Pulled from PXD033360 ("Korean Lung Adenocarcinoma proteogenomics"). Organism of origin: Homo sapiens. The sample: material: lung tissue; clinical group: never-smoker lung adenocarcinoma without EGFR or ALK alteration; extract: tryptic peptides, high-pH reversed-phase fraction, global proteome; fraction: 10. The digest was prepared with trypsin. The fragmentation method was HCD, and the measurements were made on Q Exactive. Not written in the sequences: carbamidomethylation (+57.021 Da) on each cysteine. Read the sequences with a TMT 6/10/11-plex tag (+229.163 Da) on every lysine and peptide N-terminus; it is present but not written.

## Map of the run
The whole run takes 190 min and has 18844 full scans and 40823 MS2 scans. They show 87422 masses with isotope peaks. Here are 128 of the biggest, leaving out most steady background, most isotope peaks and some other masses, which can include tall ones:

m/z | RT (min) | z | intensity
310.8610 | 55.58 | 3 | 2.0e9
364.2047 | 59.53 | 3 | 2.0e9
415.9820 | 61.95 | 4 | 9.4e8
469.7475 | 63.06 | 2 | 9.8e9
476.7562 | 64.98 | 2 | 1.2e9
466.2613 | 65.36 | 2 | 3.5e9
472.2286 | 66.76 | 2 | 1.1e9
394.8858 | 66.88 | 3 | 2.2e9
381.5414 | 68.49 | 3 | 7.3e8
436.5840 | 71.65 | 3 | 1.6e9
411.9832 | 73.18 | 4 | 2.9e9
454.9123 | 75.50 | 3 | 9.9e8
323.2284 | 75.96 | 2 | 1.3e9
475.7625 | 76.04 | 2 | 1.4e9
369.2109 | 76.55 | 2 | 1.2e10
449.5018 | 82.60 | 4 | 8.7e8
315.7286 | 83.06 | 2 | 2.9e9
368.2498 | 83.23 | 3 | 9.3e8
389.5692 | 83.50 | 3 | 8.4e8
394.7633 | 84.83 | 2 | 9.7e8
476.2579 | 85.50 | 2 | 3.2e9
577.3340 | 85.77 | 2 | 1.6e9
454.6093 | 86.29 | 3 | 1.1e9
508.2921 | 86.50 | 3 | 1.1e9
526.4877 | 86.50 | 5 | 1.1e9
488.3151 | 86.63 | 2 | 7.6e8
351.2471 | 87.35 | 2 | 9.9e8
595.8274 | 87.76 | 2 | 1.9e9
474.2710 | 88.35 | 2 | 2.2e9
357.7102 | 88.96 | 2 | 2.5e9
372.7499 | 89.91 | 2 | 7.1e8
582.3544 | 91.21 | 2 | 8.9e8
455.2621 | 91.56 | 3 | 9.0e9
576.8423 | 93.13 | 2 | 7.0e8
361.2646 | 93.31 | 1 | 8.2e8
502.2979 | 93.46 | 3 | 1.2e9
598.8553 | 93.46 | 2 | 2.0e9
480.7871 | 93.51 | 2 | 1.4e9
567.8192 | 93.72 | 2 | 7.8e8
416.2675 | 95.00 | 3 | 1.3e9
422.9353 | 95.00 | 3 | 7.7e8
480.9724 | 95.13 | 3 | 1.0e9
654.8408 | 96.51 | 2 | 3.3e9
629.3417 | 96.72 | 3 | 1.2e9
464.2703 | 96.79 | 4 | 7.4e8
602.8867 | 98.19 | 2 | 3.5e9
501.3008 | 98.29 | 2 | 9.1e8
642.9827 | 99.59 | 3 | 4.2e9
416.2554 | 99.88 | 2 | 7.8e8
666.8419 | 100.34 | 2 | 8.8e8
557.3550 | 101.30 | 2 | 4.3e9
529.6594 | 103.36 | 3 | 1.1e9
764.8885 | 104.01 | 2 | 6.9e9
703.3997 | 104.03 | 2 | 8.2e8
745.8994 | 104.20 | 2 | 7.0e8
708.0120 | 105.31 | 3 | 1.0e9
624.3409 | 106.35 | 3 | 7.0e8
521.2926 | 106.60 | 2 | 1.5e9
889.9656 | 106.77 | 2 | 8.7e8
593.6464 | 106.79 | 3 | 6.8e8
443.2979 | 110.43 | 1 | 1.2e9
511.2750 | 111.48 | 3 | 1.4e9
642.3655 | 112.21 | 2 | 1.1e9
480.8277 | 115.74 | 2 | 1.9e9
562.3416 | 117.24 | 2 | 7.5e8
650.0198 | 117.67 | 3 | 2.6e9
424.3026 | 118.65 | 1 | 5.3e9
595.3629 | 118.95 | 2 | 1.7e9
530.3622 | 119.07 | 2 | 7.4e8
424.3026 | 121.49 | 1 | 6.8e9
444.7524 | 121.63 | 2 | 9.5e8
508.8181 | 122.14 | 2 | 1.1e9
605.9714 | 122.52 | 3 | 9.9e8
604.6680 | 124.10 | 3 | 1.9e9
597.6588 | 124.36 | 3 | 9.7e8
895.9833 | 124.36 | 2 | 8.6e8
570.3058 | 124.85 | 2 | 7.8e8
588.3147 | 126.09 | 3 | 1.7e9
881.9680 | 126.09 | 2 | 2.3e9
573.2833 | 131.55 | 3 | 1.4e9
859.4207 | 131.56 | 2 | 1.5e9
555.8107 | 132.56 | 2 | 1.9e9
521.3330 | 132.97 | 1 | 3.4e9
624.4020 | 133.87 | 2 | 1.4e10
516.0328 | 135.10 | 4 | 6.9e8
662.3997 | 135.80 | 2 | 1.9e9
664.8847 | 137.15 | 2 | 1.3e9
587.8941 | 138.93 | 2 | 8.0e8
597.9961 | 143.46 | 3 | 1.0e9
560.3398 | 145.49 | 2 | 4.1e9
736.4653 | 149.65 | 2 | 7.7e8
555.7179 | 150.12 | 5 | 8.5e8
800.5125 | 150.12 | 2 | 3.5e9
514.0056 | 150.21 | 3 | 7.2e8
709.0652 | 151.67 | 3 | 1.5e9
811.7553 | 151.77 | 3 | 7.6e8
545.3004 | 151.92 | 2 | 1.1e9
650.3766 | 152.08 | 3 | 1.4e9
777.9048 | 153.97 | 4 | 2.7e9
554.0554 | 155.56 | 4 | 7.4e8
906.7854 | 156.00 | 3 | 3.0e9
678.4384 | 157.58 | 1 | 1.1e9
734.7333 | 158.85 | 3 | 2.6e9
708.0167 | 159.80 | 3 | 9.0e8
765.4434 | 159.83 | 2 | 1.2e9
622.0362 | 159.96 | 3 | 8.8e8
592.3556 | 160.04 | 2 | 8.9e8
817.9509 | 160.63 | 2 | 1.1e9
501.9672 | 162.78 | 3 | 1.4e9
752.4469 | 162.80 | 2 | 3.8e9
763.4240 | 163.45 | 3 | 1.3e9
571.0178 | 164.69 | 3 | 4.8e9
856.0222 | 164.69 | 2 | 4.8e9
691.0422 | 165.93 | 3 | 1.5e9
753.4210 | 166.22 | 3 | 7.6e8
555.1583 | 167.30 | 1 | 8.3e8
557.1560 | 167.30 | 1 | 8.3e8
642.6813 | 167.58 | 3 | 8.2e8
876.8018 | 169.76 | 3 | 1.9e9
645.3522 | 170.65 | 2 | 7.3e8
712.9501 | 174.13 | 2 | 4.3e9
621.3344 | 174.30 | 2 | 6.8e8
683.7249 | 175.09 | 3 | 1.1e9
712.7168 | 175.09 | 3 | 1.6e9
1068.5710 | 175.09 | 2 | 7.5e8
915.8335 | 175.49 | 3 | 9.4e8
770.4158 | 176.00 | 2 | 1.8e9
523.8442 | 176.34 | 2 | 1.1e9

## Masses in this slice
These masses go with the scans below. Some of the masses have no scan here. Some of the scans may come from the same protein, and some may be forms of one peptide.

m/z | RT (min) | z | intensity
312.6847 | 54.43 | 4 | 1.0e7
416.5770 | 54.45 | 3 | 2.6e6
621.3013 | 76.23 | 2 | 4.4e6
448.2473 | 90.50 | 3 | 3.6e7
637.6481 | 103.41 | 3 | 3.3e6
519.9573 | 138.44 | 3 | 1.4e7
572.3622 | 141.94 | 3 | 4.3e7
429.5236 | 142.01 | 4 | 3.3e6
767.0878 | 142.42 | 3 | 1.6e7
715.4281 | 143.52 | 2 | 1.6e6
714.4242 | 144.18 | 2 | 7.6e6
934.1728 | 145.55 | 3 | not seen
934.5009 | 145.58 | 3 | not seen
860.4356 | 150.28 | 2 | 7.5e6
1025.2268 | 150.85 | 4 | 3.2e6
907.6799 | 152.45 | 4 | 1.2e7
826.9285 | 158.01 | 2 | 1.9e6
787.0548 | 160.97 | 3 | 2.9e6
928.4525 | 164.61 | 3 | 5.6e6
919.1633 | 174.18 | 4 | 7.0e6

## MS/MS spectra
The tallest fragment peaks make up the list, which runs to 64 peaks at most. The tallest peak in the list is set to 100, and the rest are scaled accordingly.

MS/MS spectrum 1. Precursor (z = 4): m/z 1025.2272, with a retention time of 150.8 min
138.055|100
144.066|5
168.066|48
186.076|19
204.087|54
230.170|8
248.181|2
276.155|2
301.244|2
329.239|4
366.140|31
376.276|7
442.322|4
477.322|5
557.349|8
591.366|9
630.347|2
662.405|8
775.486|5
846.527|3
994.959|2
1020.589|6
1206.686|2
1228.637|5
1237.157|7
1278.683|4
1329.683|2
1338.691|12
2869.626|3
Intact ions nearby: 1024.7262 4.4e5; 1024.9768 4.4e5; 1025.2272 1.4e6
Ions assigned: 376.276 is y1 | 477.322 is y2 | 591.366 is y3 | 662.405 is y4 | 775.486 is y5 | 846.527 is y6 | 1020.589 is y8 | 1206.686 is y10 | 329.239 is b1 | 442.322 is b2 | 557.349 is b3 | 301.244 is a1 | 138.055 is HexNAc fragment | 144.066 is HexNAc fragment | 168.066 is HexNAc-2H2O | 186.076 is HexNAc-H2O | 204.087 is HexNAc | 366.140 is HexHexNAc | 1237.157 is Y0 2+ | 1338.691 is Y1 2+ | 230.170 is whole tag
Candidates, best first:
1. VIDFN[Glycan:HexNAc4Hex5]CTTSSVSSALANTK isolated at M+2 [high]
Protein: Histidine-rich glycoprotein (HRG, P04196)

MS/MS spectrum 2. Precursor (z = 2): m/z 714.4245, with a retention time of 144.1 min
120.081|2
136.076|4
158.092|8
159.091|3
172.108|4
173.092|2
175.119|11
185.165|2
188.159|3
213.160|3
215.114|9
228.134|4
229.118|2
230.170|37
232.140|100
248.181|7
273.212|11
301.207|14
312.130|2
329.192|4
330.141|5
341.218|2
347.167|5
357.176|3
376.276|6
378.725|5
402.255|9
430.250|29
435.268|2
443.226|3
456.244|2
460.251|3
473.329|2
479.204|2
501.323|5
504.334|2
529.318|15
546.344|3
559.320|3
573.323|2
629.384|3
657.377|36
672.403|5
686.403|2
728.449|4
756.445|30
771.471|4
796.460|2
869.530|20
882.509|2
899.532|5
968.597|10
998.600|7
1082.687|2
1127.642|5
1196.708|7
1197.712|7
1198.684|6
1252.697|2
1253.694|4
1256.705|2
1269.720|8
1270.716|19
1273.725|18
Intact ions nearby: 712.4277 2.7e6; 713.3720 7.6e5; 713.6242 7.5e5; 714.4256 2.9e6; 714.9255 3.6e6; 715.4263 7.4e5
Ions assigned: 175.119 is y1 | 232.140 is y2 | 347.167 is y3 | 460.251 is y4 | 559.320 is y5 | 672.403 is y6 | 771.471 is y7 | 899.532 is y8 | 998.600 is y9 | 1127.642 is y10 | 301.207 is b1 | 430.250 is b2 | 529.318 is b3 | 657.377 is b4 | 756.445 is b5 | 869.530 is b6 | 968.597 is b7 | 1196.708 is b9 | 158.092 is y1-NH3 | 215.114 is y2-NH3 | 330.141 is y3-NH3 | 443.226 is y4-NH3 | 882.509 is y8-NH3 | 273.212 is a1 | 402.255 is a2 | 501.323 is a3 | 629.384 is a4 | 728.449 is a5 | 185.165 is int(VL-CO) | 213.160 is int(VL) | 228.134 is int(VQ) | 229.118 is int(EV) | 341.218 is int(QVL) | 357.176 is int(EVQ) | 456.244 is int(EVQV) | 230.170 is whole tag | 1197.712 is b9 iso1
Candidates, best first:
1. AEVQVLVLDGR [very high]
Protein: Large ribosomal subunit protein uL13 (RPL13A, P40429)

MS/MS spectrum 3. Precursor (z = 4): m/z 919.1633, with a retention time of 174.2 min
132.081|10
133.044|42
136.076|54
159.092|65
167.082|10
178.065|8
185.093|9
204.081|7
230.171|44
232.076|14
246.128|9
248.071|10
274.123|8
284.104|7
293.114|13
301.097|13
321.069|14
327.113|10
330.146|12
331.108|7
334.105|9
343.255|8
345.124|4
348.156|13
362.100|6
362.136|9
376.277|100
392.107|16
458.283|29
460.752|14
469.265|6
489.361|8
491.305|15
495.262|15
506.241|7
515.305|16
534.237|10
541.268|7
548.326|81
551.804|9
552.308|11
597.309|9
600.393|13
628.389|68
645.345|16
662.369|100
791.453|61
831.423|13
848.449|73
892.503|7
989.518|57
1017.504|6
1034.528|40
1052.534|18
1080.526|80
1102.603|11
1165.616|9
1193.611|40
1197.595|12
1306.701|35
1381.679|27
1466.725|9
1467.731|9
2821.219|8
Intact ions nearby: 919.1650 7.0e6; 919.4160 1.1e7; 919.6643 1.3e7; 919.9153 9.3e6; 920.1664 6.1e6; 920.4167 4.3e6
Ions assigned: 376.277 is y1 | 491.305 is y2 | 548.326 is y3 | 662.369 is y4 | 848.449 is y5 | 1034.528 is y6 | 1197.595 is y7 | 1381.679 is y9 | 343.255 is b1 | 458.283 is b2 | 515.305 is b3 | 628.389 is b4 | 791.453 is b5 | 1080.526 is b7 | 1193.611 is b8 | 1306.701 is b9 | 1466.725 is b10 | 645.345 is y4-NH3 | 831.423 is y5-NH3 | 1017.504 is y6-NH3 | 600.393 is a4 | 1052.534 is a7 | 1165.616 is a8 | 167.082 is int(PS-H2O) | 185.093 is int(PS) | 204.081 is int(CA-CO) | 232.076 is int(CA) | 246.128 is int(CI-CO) | 248.071 is int(CS) | 274.123 is int(CI) | 293.114 is int(YE) | 321.069 is int(CC) | 327.113 is int(SCP-H2O) | 330.146 is int(PSY-H2O) | 345.124 is int(SCP) | 348.156 is int(PSY) | 392.107 is int(CAC) | 534.237 is int(PSYW) | 133.044 is immonium C(cam) | 136.076 is immonium Y | 159.092 is immonium W | 230.171 is whole tag | 1467.731 is b10 iso1
Candidates, best first:
1. LDGLYECILCACCSTSCPSYWWNGDK [very high]
Protein: Succinate dehydrogenase [ubiquinone] iron-sulfur subunit, mitochondrial (SDHB, P21912)

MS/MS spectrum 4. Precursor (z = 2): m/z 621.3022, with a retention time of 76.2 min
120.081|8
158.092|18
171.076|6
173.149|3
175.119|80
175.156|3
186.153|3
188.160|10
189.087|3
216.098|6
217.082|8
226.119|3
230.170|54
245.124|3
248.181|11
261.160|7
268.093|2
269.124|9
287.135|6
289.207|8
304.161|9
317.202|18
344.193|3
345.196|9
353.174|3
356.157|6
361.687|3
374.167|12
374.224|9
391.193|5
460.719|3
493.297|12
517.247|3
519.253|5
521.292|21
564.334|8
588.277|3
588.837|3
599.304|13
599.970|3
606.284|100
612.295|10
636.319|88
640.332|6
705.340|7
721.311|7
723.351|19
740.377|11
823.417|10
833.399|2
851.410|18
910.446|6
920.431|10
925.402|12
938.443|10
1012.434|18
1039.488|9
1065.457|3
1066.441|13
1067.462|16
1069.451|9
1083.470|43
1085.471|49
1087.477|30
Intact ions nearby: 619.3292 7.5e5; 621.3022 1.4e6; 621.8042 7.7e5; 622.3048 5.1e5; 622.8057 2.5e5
Ions assigned: 175.119 is y1 | 304.161 is y2 | 391.193 is y3 | 519.253 is y4 | 606.284 is y5 | 721.311 is y6 | 925.402 is y8 | 317.202 is b1 | 374.224 is b2 | 521.292 is b3 | 636.319 is b4 | 723.351 is b5 | 851.410 is b6 | 938.443 is b7 | 158.092 is y1-NH3 | 287.135 is y2-NH3 | 374.167 is y3-NH3 | 588.277 is y5-H2O | 705.340 is b5-H2O | 833.399 is b6-H2O | 920.431 is b7-H2O | 289.207 is a1 | 493.297 is a3 | 823.417 is a6 | 910.446 is a7 | 612.295 is p-H2O 2+ | 189.087 is int(SE-CO) | 216.098 is int(SQ) | 217.082 is int(SE) | 120.081 is immonium F | 230.170 is whole tag
Candidates, best first:
1. SGFDSQSER [very high]
Protein: Coronin-7 (CORO7, P57737)

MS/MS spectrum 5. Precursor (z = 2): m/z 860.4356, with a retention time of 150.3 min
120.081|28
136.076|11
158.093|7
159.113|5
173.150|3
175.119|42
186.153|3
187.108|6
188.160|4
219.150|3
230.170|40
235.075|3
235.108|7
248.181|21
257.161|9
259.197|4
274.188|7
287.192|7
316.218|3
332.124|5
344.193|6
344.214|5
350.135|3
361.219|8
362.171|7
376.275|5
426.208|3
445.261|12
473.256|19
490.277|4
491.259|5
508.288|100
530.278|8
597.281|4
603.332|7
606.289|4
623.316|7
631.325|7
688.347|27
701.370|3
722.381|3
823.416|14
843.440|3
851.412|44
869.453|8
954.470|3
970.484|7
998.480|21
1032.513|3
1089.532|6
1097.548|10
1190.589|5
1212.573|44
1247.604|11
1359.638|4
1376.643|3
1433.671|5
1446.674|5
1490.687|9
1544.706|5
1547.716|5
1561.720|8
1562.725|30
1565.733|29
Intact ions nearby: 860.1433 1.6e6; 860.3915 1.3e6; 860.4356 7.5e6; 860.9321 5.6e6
Ions assigned: 175.119 is y1 | 274.188 is y2 | 361.219 is y3 | 508.288 is y4 | 623.316 is y5 | 722.381 is y6 | 869.453 is y7 | 1032.513 is y8 | 1089.532 is y9 | 1190.589 is y10 | 1247.604 is y11 | 1376.643 is y12 | 1433.671 is y13 | 287.192 is b1 | 344.214 is b2 | 473.256 is b3 | 530.278 is b4 | 631.325 is b5 | 688.347 is b6 | 851.412 is b7 | 998.480 is b8 | 1097.548 is b9 | 1212.573 is b10 | 1359.638 is b11 | 1446.674 is b12 | 158.093 is y1-NH3 | 257.161 is y2-NH3 | 344.193 is y3-NH3 | 490.277 is y4-H2O | 491.259 is y4-NH3 | 606.289 is y5-NH3 | 259.197 is a1 | 316.218 is a2 | 445.261 is a3 | 603.332 is a5 | 823.416 is a7 | 970.484 is a8 | 159.113 is int(SV-CO) | 187.108 is int(SV) | 235.108 is int(FS) | 332.124 is int(DFS-H2O) | 350.135 is int(DFS) | 362.171 is int(FVD) | 120.081 is immonium F | 136.076 is immonium Y | 230.170 is whole tag
Candidates, best first:
1. GGEGTGYFVDFSVR [high]
Protein: Histidine-rich glycoprotein (HRG, P04196)

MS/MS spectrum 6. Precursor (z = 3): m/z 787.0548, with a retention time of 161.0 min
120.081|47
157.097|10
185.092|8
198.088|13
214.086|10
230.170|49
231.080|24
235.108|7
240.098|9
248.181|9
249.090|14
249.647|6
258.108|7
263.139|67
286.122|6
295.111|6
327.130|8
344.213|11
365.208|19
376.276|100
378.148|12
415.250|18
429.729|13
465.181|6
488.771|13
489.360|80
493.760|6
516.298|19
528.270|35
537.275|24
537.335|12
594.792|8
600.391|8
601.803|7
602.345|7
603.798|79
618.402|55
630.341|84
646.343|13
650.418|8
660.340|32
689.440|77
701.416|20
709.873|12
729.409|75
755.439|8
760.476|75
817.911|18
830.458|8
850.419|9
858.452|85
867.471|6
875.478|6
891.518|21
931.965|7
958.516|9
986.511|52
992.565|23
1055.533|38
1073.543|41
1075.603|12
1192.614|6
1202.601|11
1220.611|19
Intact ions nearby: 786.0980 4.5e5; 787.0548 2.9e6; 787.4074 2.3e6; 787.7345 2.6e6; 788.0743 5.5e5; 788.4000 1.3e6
Ions assigned: 263.139 is y2 | 537.335 is b3 | 650.418 is b4 | 867.471 is b6 | 603.798 is b9 2+ | 660.340 is b10 2+ | 709.873 is b11 2+ | 817.911 is b13 2+ | 931.965 is b15 2+ | 986.511 is b7-H2O | 493.760 is b7-H2O 2+ | 1073.543 is b8-H2O | 537.275 is b8-H2O 2+ | 594.792 is b9-H2O 2+ | 120.081 is immonium F | 230.170 is whole tag
Candidates, best first:
1. VAHLGCHSDLVTDLDFSPF [very high]
Protein: Coronin-7 (CORO7, P57737)

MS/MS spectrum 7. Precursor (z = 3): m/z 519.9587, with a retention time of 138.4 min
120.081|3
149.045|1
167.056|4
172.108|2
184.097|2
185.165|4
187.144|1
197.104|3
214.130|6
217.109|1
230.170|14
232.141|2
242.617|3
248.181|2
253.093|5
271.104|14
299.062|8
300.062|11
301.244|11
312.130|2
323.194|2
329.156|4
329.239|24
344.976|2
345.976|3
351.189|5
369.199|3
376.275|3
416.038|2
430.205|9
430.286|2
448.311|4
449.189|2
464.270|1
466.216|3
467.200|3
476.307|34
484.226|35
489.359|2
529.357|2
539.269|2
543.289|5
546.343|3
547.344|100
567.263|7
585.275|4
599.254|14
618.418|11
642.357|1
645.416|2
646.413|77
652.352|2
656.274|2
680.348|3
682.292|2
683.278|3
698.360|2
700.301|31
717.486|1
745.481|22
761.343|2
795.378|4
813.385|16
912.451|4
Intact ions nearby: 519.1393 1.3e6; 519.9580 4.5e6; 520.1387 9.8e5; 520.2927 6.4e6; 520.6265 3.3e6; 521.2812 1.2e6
Ions assigned: 271.104 is y2 | 484.226 is y4 | 242.617 is y4 2+ | 599.254 is y5 | 700.301 is y6 | 813.385 is y7 | 912.451 is y8 | 329.239 is b1 | 476.307 is b2 | 547.344 is b3 | 646.413 is b4 | 745.481 is b5 | 253.093 is y2-H2O | 466.216 is y4-H2O | 467.200 is y4-NH3 | 682.292 is y6-H2O | 683.278 is y6-NH3 | 795.378 is y7-H2O | 301.244 is a1 | 448.311 is a2 | 618.418 is a4 | 717.486 is a5 | 214.130 is int(GR) | 329.156 is int(DGR) | 351.189 is int(GRH) | 430.205 is int(TDGR) | 120.081 is immonium F | 230.170 is whole tag
Candidates, best first:
1. VFAVVITDGRHD [very high]
Protein: Collagen alpha-2(VI) chain (COL6A2, P12110)

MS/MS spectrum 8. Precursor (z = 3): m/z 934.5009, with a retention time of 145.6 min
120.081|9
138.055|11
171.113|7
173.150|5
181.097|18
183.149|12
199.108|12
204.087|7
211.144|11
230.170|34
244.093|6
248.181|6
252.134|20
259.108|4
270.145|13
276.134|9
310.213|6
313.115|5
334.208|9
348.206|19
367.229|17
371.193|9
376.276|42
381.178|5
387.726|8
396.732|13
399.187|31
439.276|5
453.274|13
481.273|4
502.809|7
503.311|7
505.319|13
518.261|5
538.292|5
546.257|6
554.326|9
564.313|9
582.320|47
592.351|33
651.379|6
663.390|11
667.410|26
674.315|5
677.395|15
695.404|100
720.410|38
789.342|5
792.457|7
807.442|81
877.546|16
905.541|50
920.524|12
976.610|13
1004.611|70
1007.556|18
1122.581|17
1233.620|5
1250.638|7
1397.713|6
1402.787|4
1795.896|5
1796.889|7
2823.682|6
Ions assigned: 376.276 is y1 | 505.319 is y2 | 592.351 is y3 | 663.390 is y4 | 720.410 is y5 | 807.442 is y6 | 920.524 is y7 | 1007.556 is y8 | 1122.581 is y9 | 1250.638 is y10 | 1397.713 is y11 | 1795.896 is y15 | 367.229 is b1 | 481.273 is b3 | 582.320 is b4 | 695.404 is b5 | 348.206 is b5 2+ | 792.457 is b6 | 396.732 is b6 2+ | 905.541 is b7 | 453.274 is b7 2+ | 1004.611 is b8 | 502.809 is b8 2+ | 1402.787 is b12 | 1233.620 is y10-NH3 | 564.313 is b4-H2O | 677.395 is b5-H2O | 387.726 is b6-H2O 2+ | 554.326 is a4 | 667.410 is a5 | 877.546 is a7 | 976.610 is a8 | 171.113 is int(PT-CO) | 181.097 is int(PT-H2O) | 183.149 is int(IP-CO) | 199.108 is int(PT) | 211.144 is int(IP) | 244.093 is int(QD) | 252.134 is int(PTA-H2O) | 270.145 is int(PTA) | 276.134 is int(FQ) | 310.213 is int(PIV) | 399.187 is int(PTAE) | 546.257 is int(PTAEF) | 674.315 is int(PTAEFQ) | 120.081 is immonium F | 230.170 is whole tag | 503.311 is b8 2+ iso1 | 1796.889 is y15 iso1
Candidates, best first:
1. HGGTIPIVPTAEFQDSISGASEK isolated at M+2 [very high]
Protein: Glutamate dehydrogenase 2, mitochondrial (GLUD2, P49448)

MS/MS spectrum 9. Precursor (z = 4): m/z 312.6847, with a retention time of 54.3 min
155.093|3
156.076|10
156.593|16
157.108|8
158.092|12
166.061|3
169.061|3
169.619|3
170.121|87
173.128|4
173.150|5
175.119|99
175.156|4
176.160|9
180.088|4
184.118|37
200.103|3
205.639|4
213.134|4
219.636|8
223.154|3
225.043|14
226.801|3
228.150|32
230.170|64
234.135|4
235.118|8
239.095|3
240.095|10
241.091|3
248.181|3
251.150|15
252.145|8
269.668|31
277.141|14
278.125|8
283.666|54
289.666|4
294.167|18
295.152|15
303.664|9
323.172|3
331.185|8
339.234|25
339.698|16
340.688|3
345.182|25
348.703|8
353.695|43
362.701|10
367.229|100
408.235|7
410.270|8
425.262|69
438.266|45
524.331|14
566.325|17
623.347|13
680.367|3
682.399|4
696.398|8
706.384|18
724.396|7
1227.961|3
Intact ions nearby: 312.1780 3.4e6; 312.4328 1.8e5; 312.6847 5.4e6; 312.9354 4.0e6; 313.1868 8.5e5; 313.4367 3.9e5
Ions assigned: 175.119 is y1 | 156.593 is y2 2+ | 425.262 is y3 | 213.134 is y3 2+ | 524.331 is y4 | 682.399 is y6 | 367.229 is b1 | 184.118 is b1 2+ | 438.266 is b2 | 219.636 is b2 2+ | 566.325 is b3 | 283.666 is b3 2+ | 623.347 is b4 | 724.396 is b5 | 362.701 is b5 2+ | 157.108 is y1-H2O | 158.092 is y1-NH3 | 294.167 is y2-H2O | 295.152 is y2-NH3 | 408.235 is y3-NH3 | 303.664 is b4-NH3 2+ | 706.384 is b5-H2O | 353.695 is b5-H2O 2+ | 339.234 is a1 | 410.270 is a2 | 696.398 is a5 | 200.103 is int(AQ) | 223.154 is int(LH-CO) | 251.150 is int(LH) | 230.170 is whole tag
Candidates, best first:
1. HAQGTVLHR [very high]
Protein: Coronin-7 (CORO7, P57737)

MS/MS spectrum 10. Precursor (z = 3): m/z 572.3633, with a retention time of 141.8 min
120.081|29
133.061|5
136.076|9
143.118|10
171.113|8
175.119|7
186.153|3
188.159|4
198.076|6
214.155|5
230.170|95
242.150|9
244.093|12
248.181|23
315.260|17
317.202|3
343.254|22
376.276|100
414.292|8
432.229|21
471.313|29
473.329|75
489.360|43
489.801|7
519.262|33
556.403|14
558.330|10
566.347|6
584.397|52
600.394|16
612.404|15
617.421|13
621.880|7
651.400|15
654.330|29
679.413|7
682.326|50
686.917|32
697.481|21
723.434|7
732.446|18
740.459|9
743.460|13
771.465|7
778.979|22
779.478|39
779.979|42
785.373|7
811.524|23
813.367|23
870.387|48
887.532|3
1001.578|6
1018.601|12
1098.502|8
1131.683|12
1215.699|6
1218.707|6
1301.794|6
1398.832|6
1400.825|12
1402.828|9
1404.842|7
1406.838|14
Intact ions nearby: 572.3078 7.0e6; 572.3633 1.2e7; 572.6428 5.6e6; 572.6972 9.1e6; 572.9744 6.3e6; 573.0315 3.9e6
Ions assigned: 376.276 is y1 | 473.329 is y2 | 1018.601 is y6 | 1131.683 is y7 | 566.347 is y7 2+ | 1301.794 is y9 | 651.400 is y9 2+ | 686.917 is y10 2+ | 343.254 is b1 | 414.292 is b2 | 471.313 is b3 | 584.397 is b4 | 697.481 is b5 | 811.524 is b6 | 621.880 is b9 2+ | 612.404 is y3-NH3 | 740.459 is y4-NH3 | 887.532 is y5-NH3 | 1001.578 is y6-NH3 | 315.260 is a1 | 556.403 is a4 | 143.118 is int(GI-CO) | 171.113 is int(GI) | 242.150 is int(AGI) | 120.081 is immonium F | 230.170 is whole tag
Candidates, best first:
1. LAGIINFQRPK [very high]
Protein: 26S proteasome non-ATPase regulatory subunit 12 (PSMD12, O00232)

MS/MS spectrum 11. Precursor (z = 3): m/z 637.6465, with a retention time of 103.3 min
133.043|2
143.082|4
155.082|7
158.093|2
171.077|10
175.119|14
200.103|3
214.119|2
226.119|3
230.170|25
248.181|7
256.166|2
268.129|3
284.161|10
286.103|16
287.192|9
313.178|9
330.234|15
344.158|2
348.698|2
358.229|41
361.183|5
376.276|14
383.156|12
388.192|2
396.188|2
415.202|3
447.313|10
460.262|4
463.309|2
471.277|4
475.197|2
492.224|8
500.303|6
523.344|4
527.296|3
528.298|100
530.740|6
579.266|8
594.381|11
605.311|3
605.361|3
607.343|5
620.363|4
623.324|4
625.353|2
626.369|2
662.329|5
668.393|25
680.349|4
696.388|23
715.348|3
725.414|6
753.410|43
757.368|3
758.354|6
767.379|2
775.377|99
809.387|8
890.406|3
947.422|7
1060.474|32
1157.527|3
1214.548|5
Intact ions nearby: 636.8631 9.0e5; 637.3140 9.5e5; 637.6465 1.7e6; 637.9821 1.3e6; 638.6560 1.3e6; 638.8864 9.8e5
Ions assigned: no assignments
Candidates, best first: unknown

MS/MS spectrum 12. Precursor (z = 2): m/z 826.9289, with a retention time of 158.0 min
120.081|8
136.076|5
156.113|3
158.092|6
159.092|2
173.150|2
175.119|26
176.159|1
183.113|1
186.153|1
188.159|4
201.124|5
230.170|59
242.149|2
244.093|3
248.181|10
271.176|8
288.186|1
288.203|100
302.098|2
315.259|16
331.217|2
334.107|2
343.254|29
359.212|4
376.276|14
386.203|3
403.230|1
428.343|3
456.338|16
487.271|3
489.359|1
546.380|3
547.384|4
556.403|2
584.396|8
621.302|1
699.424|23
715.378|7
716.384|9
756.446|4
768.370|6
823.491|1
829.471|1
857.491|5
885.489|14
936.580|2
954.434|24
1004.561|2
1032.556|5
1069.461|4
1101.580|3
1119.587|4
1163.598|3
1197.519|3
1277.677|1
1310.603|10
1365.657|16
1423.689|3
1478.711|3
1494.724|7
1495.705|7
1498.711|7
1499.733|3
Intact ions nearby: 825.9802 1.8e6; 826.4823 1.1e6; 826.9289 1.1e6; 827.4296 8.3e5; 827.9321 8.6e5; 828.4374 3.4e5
Ions assigned: 175.119 is y1 | 288.203 is y2 | 403.230 is y3 | 621.302 is y5 | 768.370 is y6 | 954.434 is y8 | 1069.461 is y9 | 1197.519 is y10 | 1310.603 is y11 | 343.254 is b1 | 456.338 is b2 | 584.396 is b3 | 699.424 is b4 | 756.446 is b5 | 885.489 is b6 | 1032.556 is b7 | 1119.587 is b8 | 1365.657 is b10 | 158.092 is y1-NH3 | 271.176 is y2-NH3 | 386.203 is y3-NH3 | 1101.580 is b8-H2O | 315.259 is a1 | 428.343 is a2 | 556.403 is a3 | 857.491 is a6 | 1004.561 is a7 | 242.149 is int(LQ) | 244.093 is int(QD) | 302.098 is int(DGE) | 334.107 is int(SMD) | 120.081 is immonium F | 230.170 is whole tag
Candidates, best first:
1. LLQDGEFSMDLR [very high]
Protein: Profilin-1 (PFN1, P07737)

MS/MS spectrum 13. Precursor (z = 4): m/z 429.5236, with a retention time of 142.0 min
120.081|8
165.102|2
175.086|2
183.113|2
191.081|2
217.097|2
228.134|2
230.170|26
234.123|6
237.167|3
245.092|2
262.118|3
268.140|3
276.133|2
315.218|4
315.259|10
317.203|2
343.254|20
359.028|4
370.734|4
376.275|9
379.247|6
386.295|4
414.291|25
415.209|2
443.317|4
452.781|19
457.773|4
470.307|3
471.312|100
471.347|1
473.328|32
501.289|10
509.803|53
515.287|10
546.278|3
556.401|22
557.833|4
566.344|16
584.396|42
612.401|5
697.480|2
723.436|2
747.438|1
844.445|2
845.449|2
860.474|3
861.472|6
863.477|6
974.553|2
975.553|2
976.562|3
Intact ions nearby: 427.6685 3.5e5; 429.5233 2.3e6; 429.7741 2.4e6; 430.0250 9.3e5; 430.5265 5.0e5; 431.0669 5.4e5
The same neutral mass as scan 10, at another charge and at about the same time. The peaks in common include that scan's b1, b2, b3, b4, b5, y1, y2 and y7 2+.
Ions assigned: 376.275 is y1 | 473.328 is y2 | 237.167 is y2 2+ | 315.218 is y3 2+ | 379.247 is y4 2+ | 452.781 is y5 2+ | 509.803 is y6 2+ | 566.344 is y7 2+ | 343.254 is b1 | 414.291 is b2 | 471.312 is b3 | 584.396 is b4 | 697.480 is b5 | 612.401 is y3-NH3 | 370.734 is y4-NH3 2+ | 501.289 is y6-NH3 2+ | 557.833 is y7-NH3 2+ | 315.259 is a1 | 386.295 is a2 | 443.317 is a3 | 556.401 is a4 | 228.134 is int(IN) | 234.123 is int(NF-CO) | 262.118 is int(NF) | 276.133 is int(FQ) | 546.278 is int(NFQR) | 120.081 is immonium F | 230.170 is whole tag
Candidates, best first:
1. LAGIINFQRPK [very high]
Protein: 26S proteasome non-ATPase regulatory subunit 12 (PSMD12, O00232)

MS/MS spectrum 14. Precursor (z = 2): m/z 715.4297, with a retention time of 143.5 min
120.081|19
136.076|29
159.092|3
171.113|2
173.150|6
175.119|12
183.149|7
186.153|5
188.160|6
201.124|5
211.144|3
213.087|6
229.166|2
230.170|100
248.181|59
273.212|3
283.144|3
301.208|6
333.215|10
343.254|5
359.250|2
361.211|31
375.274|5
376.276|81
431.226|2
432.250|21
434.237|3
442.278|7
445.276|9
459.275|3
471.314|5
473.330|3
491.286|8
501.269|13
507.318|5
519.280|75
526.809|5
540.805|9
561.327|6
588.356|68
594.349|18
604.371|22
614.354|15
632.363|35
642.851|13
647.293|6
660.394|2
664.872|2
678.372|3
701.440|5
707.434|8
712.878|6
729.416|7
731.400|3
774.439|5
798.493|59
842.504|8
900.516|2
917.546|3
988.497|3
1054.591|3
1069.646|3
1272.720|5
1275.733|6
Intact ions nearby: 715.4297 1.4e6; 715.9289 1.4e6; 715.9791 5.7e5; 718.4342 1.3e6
Ions assigned: 376.276 is y1 | 588.356 is y3 | 701.440 is y4 | 798.493 is y5 | 1069.646 is y8 | 361.211 is b1 | 432.250 is b2 | 519.280 is b3 | 632.363 is b4 | 729.416 is b5 | 842.504 is b6 | 1054.591 is b8 | 359.250 is y1-NH3 | 526.809 is y8-NH3 2+ | 501.269 is b3-H2O | 614.354 is b4-H2O | 333.215 is a1 | 491.286 is a3 | 604.371 is a4 | 183.149 is int(IP-CO) | 201.124 is int(SI) | 211.144 is int(IP) | 213.087 is int(PD) | 230.170 is whole tag
Candidates, best first:
1. MASIPLPDK [very high]
Protein: Purine nucleoside phosphorylase (PNP, P00491)

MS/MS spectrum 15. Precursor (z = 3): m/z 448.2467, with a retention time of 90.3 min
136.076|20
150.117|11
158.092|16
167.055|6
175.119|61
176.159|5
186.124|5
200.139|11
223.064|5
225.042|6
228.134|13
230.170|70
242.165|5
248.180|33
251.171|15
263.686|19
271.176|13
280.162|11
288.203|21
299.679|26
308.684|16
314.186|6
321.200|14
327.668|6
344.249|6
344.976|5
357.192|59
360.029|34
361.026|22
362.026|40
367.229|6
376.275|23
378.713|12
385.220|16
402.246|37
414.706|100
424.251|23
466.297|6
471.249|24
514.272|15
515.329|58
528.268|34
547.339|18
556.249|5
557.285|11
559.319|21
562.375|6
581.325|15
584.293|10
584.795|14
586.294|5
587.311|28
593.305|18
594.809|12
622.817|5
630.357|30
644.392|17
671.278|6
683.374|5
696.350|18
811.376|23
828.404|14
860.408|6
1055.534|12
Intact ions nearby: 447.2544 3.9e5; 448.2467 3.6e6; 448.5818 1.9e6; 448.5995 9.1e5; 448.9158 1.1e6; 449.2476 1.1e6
Ions assigned: 175.119 is y1 | 288.203 is y2 | 402.246 is y3 | 515.329 is y4 | 630.357 is y5 | 860.408 is y7 | 242.165 is b2 2+ | 299.679 is b3 2+ | 357.192 is b4 2+ | 828.404 is b5 | 414.706 is b5 2+ | 471.249 is b6 2+ | 1055.534 is b7 | 528.268 is b7 2+ | 158.092 is y1-NH3 | 271.176 is y2-NH3 | 385.220 is y3-NH3 | 466.297 is b2-NH3 | 581.325 is b3-NH3 | 696.350 is b4-NH3 | 811.376 is b5-NH3 | 200.139 is int(LN-CO) | 228.134 is int(LN) | 230.170 is whole tag
Candidates, best first:
1. PRDDDLNLR [very high]
Protein: Collagen alpha-2(VI) chain (COL6A2, P12110)

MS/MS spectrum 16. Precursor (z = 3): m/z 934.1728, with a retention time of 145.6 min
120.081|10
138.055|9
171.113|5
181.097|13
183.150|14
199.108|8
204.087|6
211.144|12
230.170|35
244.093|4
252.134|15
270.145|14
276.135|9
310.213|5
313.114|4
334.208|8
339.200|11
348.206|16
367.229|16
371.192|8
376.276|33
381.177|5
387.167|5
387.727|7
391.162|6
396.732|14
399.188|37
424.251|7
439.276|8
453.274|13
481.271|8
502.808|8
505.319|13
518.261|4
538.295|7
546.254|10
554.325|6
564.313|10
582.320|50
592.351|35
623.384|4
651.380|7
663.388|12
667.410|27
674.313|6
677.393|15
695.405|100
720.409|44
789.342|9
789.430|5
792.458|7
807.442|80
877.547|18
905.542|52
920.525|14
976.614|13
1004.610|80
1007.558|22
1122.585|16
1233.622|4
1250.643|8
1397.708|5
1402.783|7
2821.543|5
Ions assigned: 376.276 is y1 | 505.319 is y2 | 592.351 is y3 | 663.388 is y4 | 720.409 is y5 | 807.442 is y6 | 920.525 is y7 | 1007.558 is y8 | 1122.585 is y9 | 1250.643 is y10 | 1397.708 is y11 | 367.229 is b1 | 424.251 is b2 | 481.271 is b3 | 582.320 is b4 | 695.405 is b5 | 348.206 is b5 2+ | 792.458 is b6 | 396.732 is b6 2+ | 905.542 is b7 | 453.274 is b7 2+ | 1004.610 is b8 | 502.808 is b8 2+ | 1402.783 is b12 | 789.430 is y6-H2O | 1233.622 is y10-NH3 | 564.313 is b4-H2O | 677.393 is b5-H2O | 339.200 is b5-H2O 2+ | 387.727 is b6-H2O 2+ | 554.325 is a4 | 667.410 is a5 | 877.547 is a7 | 976.614 is a8 | 171.113 is int(PT-CO) | 181.097 is int(PT-H2O) | 183.150 is int(IP-CO) | 199.108 is int(PT) | 211.144 is int(IP) | 244.093 is int(QD) | 252.134 is int(PTA-H2O) | 270.145 is int(PTA) | 276.135 is int(FQ) | 310.213 is int(PIV) | 391.162 is int(FQD) | 399.188 is int(PTAE) | 546.254 is int(PTAEF) | 674.313 is int(PTAEFQ) | 120.081 is immonium F | 230.170 is whole tag
Candidates, best first:
1. HGGTIPIVPTAEFQDSISGASEK isolated at M+1 [very high]
Protein: Glutamate dehydrogenase 2, mitochondrial (GLUD2, P49448)

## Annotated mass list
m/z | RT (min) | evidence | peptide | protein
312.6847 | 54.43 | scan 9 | HAQGTVLHR | CORO7
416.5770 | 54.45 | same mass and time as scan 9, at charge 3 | HAQGTVLHR | CORO7
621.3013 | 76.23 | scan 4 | SGFDSQSER | CORO7
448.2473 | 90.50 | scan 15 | PRDDDLNLR | COL6A2
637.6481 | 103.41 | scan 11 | unknown | -
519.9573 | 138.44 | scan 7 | VFAVVITDGRHD | COL6A2
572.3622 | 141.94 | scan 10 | LAGIINFQRPK | PSMD12
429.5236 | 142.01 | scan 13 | LAGIINFQRPK | PSMD12
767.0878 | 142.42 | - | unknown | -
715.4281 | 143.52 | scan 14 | MASIPLPDK | PNP
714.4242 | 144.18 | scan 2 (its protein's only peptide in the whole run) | AEVQVLVLDGR | RPL13A (rests on one peptide)
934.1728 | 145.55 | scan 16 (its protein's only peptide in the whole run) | HGGTIPIVPTAEFQDSISGASEK isolated at M+1 | GLUD2 (rests on one peptide)
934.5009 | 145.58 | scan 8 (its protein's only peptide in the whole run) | HGGTIPIVPTAEFQDSISGASEK isolated at M+2 | GLUD2 (rests on one peptide)
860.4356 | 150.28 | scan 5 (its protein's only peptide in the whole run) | GGEGTGYFVDFSVR | HRG (rests on one peptide)
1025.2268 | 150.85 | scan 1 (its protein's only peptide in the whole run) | VIDFN[Glycan:HexNAc4Hex5]CTTSSVSSALANTK isolated at M+2 | HRG (rests on one peptide)
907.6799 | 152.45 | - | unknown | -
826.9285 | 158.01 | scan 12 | LLQDGEFSMDLR | PFN1
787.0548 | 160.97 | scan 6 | VAHLGCHSDLVTDLDFSPF | CORO7
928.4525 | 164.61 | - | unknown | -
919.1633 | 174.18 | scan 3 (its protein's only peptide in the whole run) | LDGLYECILCACCSTSCPSYWWNGDK | SDHB (rests on one peptide)

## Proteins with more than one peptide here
- Scans 1 and 5: 2 peptides of Histidine-rich glycoprotein (HRG, P04196). These scans cover residues 121-139 and 188-201 of its 525 residues.
- Scans 4, 6 and 9: 3 peptides of Coronin-7 (CORO7, P57737). These scans cover residues 70-88, 475-483 and 699-707 of its 925 residues.
- Scans 7 and 15: 2 peptides of Collagen alpha-2(VI) chain (COL6A2, P12110). These scans cover residues 725-745 of its 1019 residues.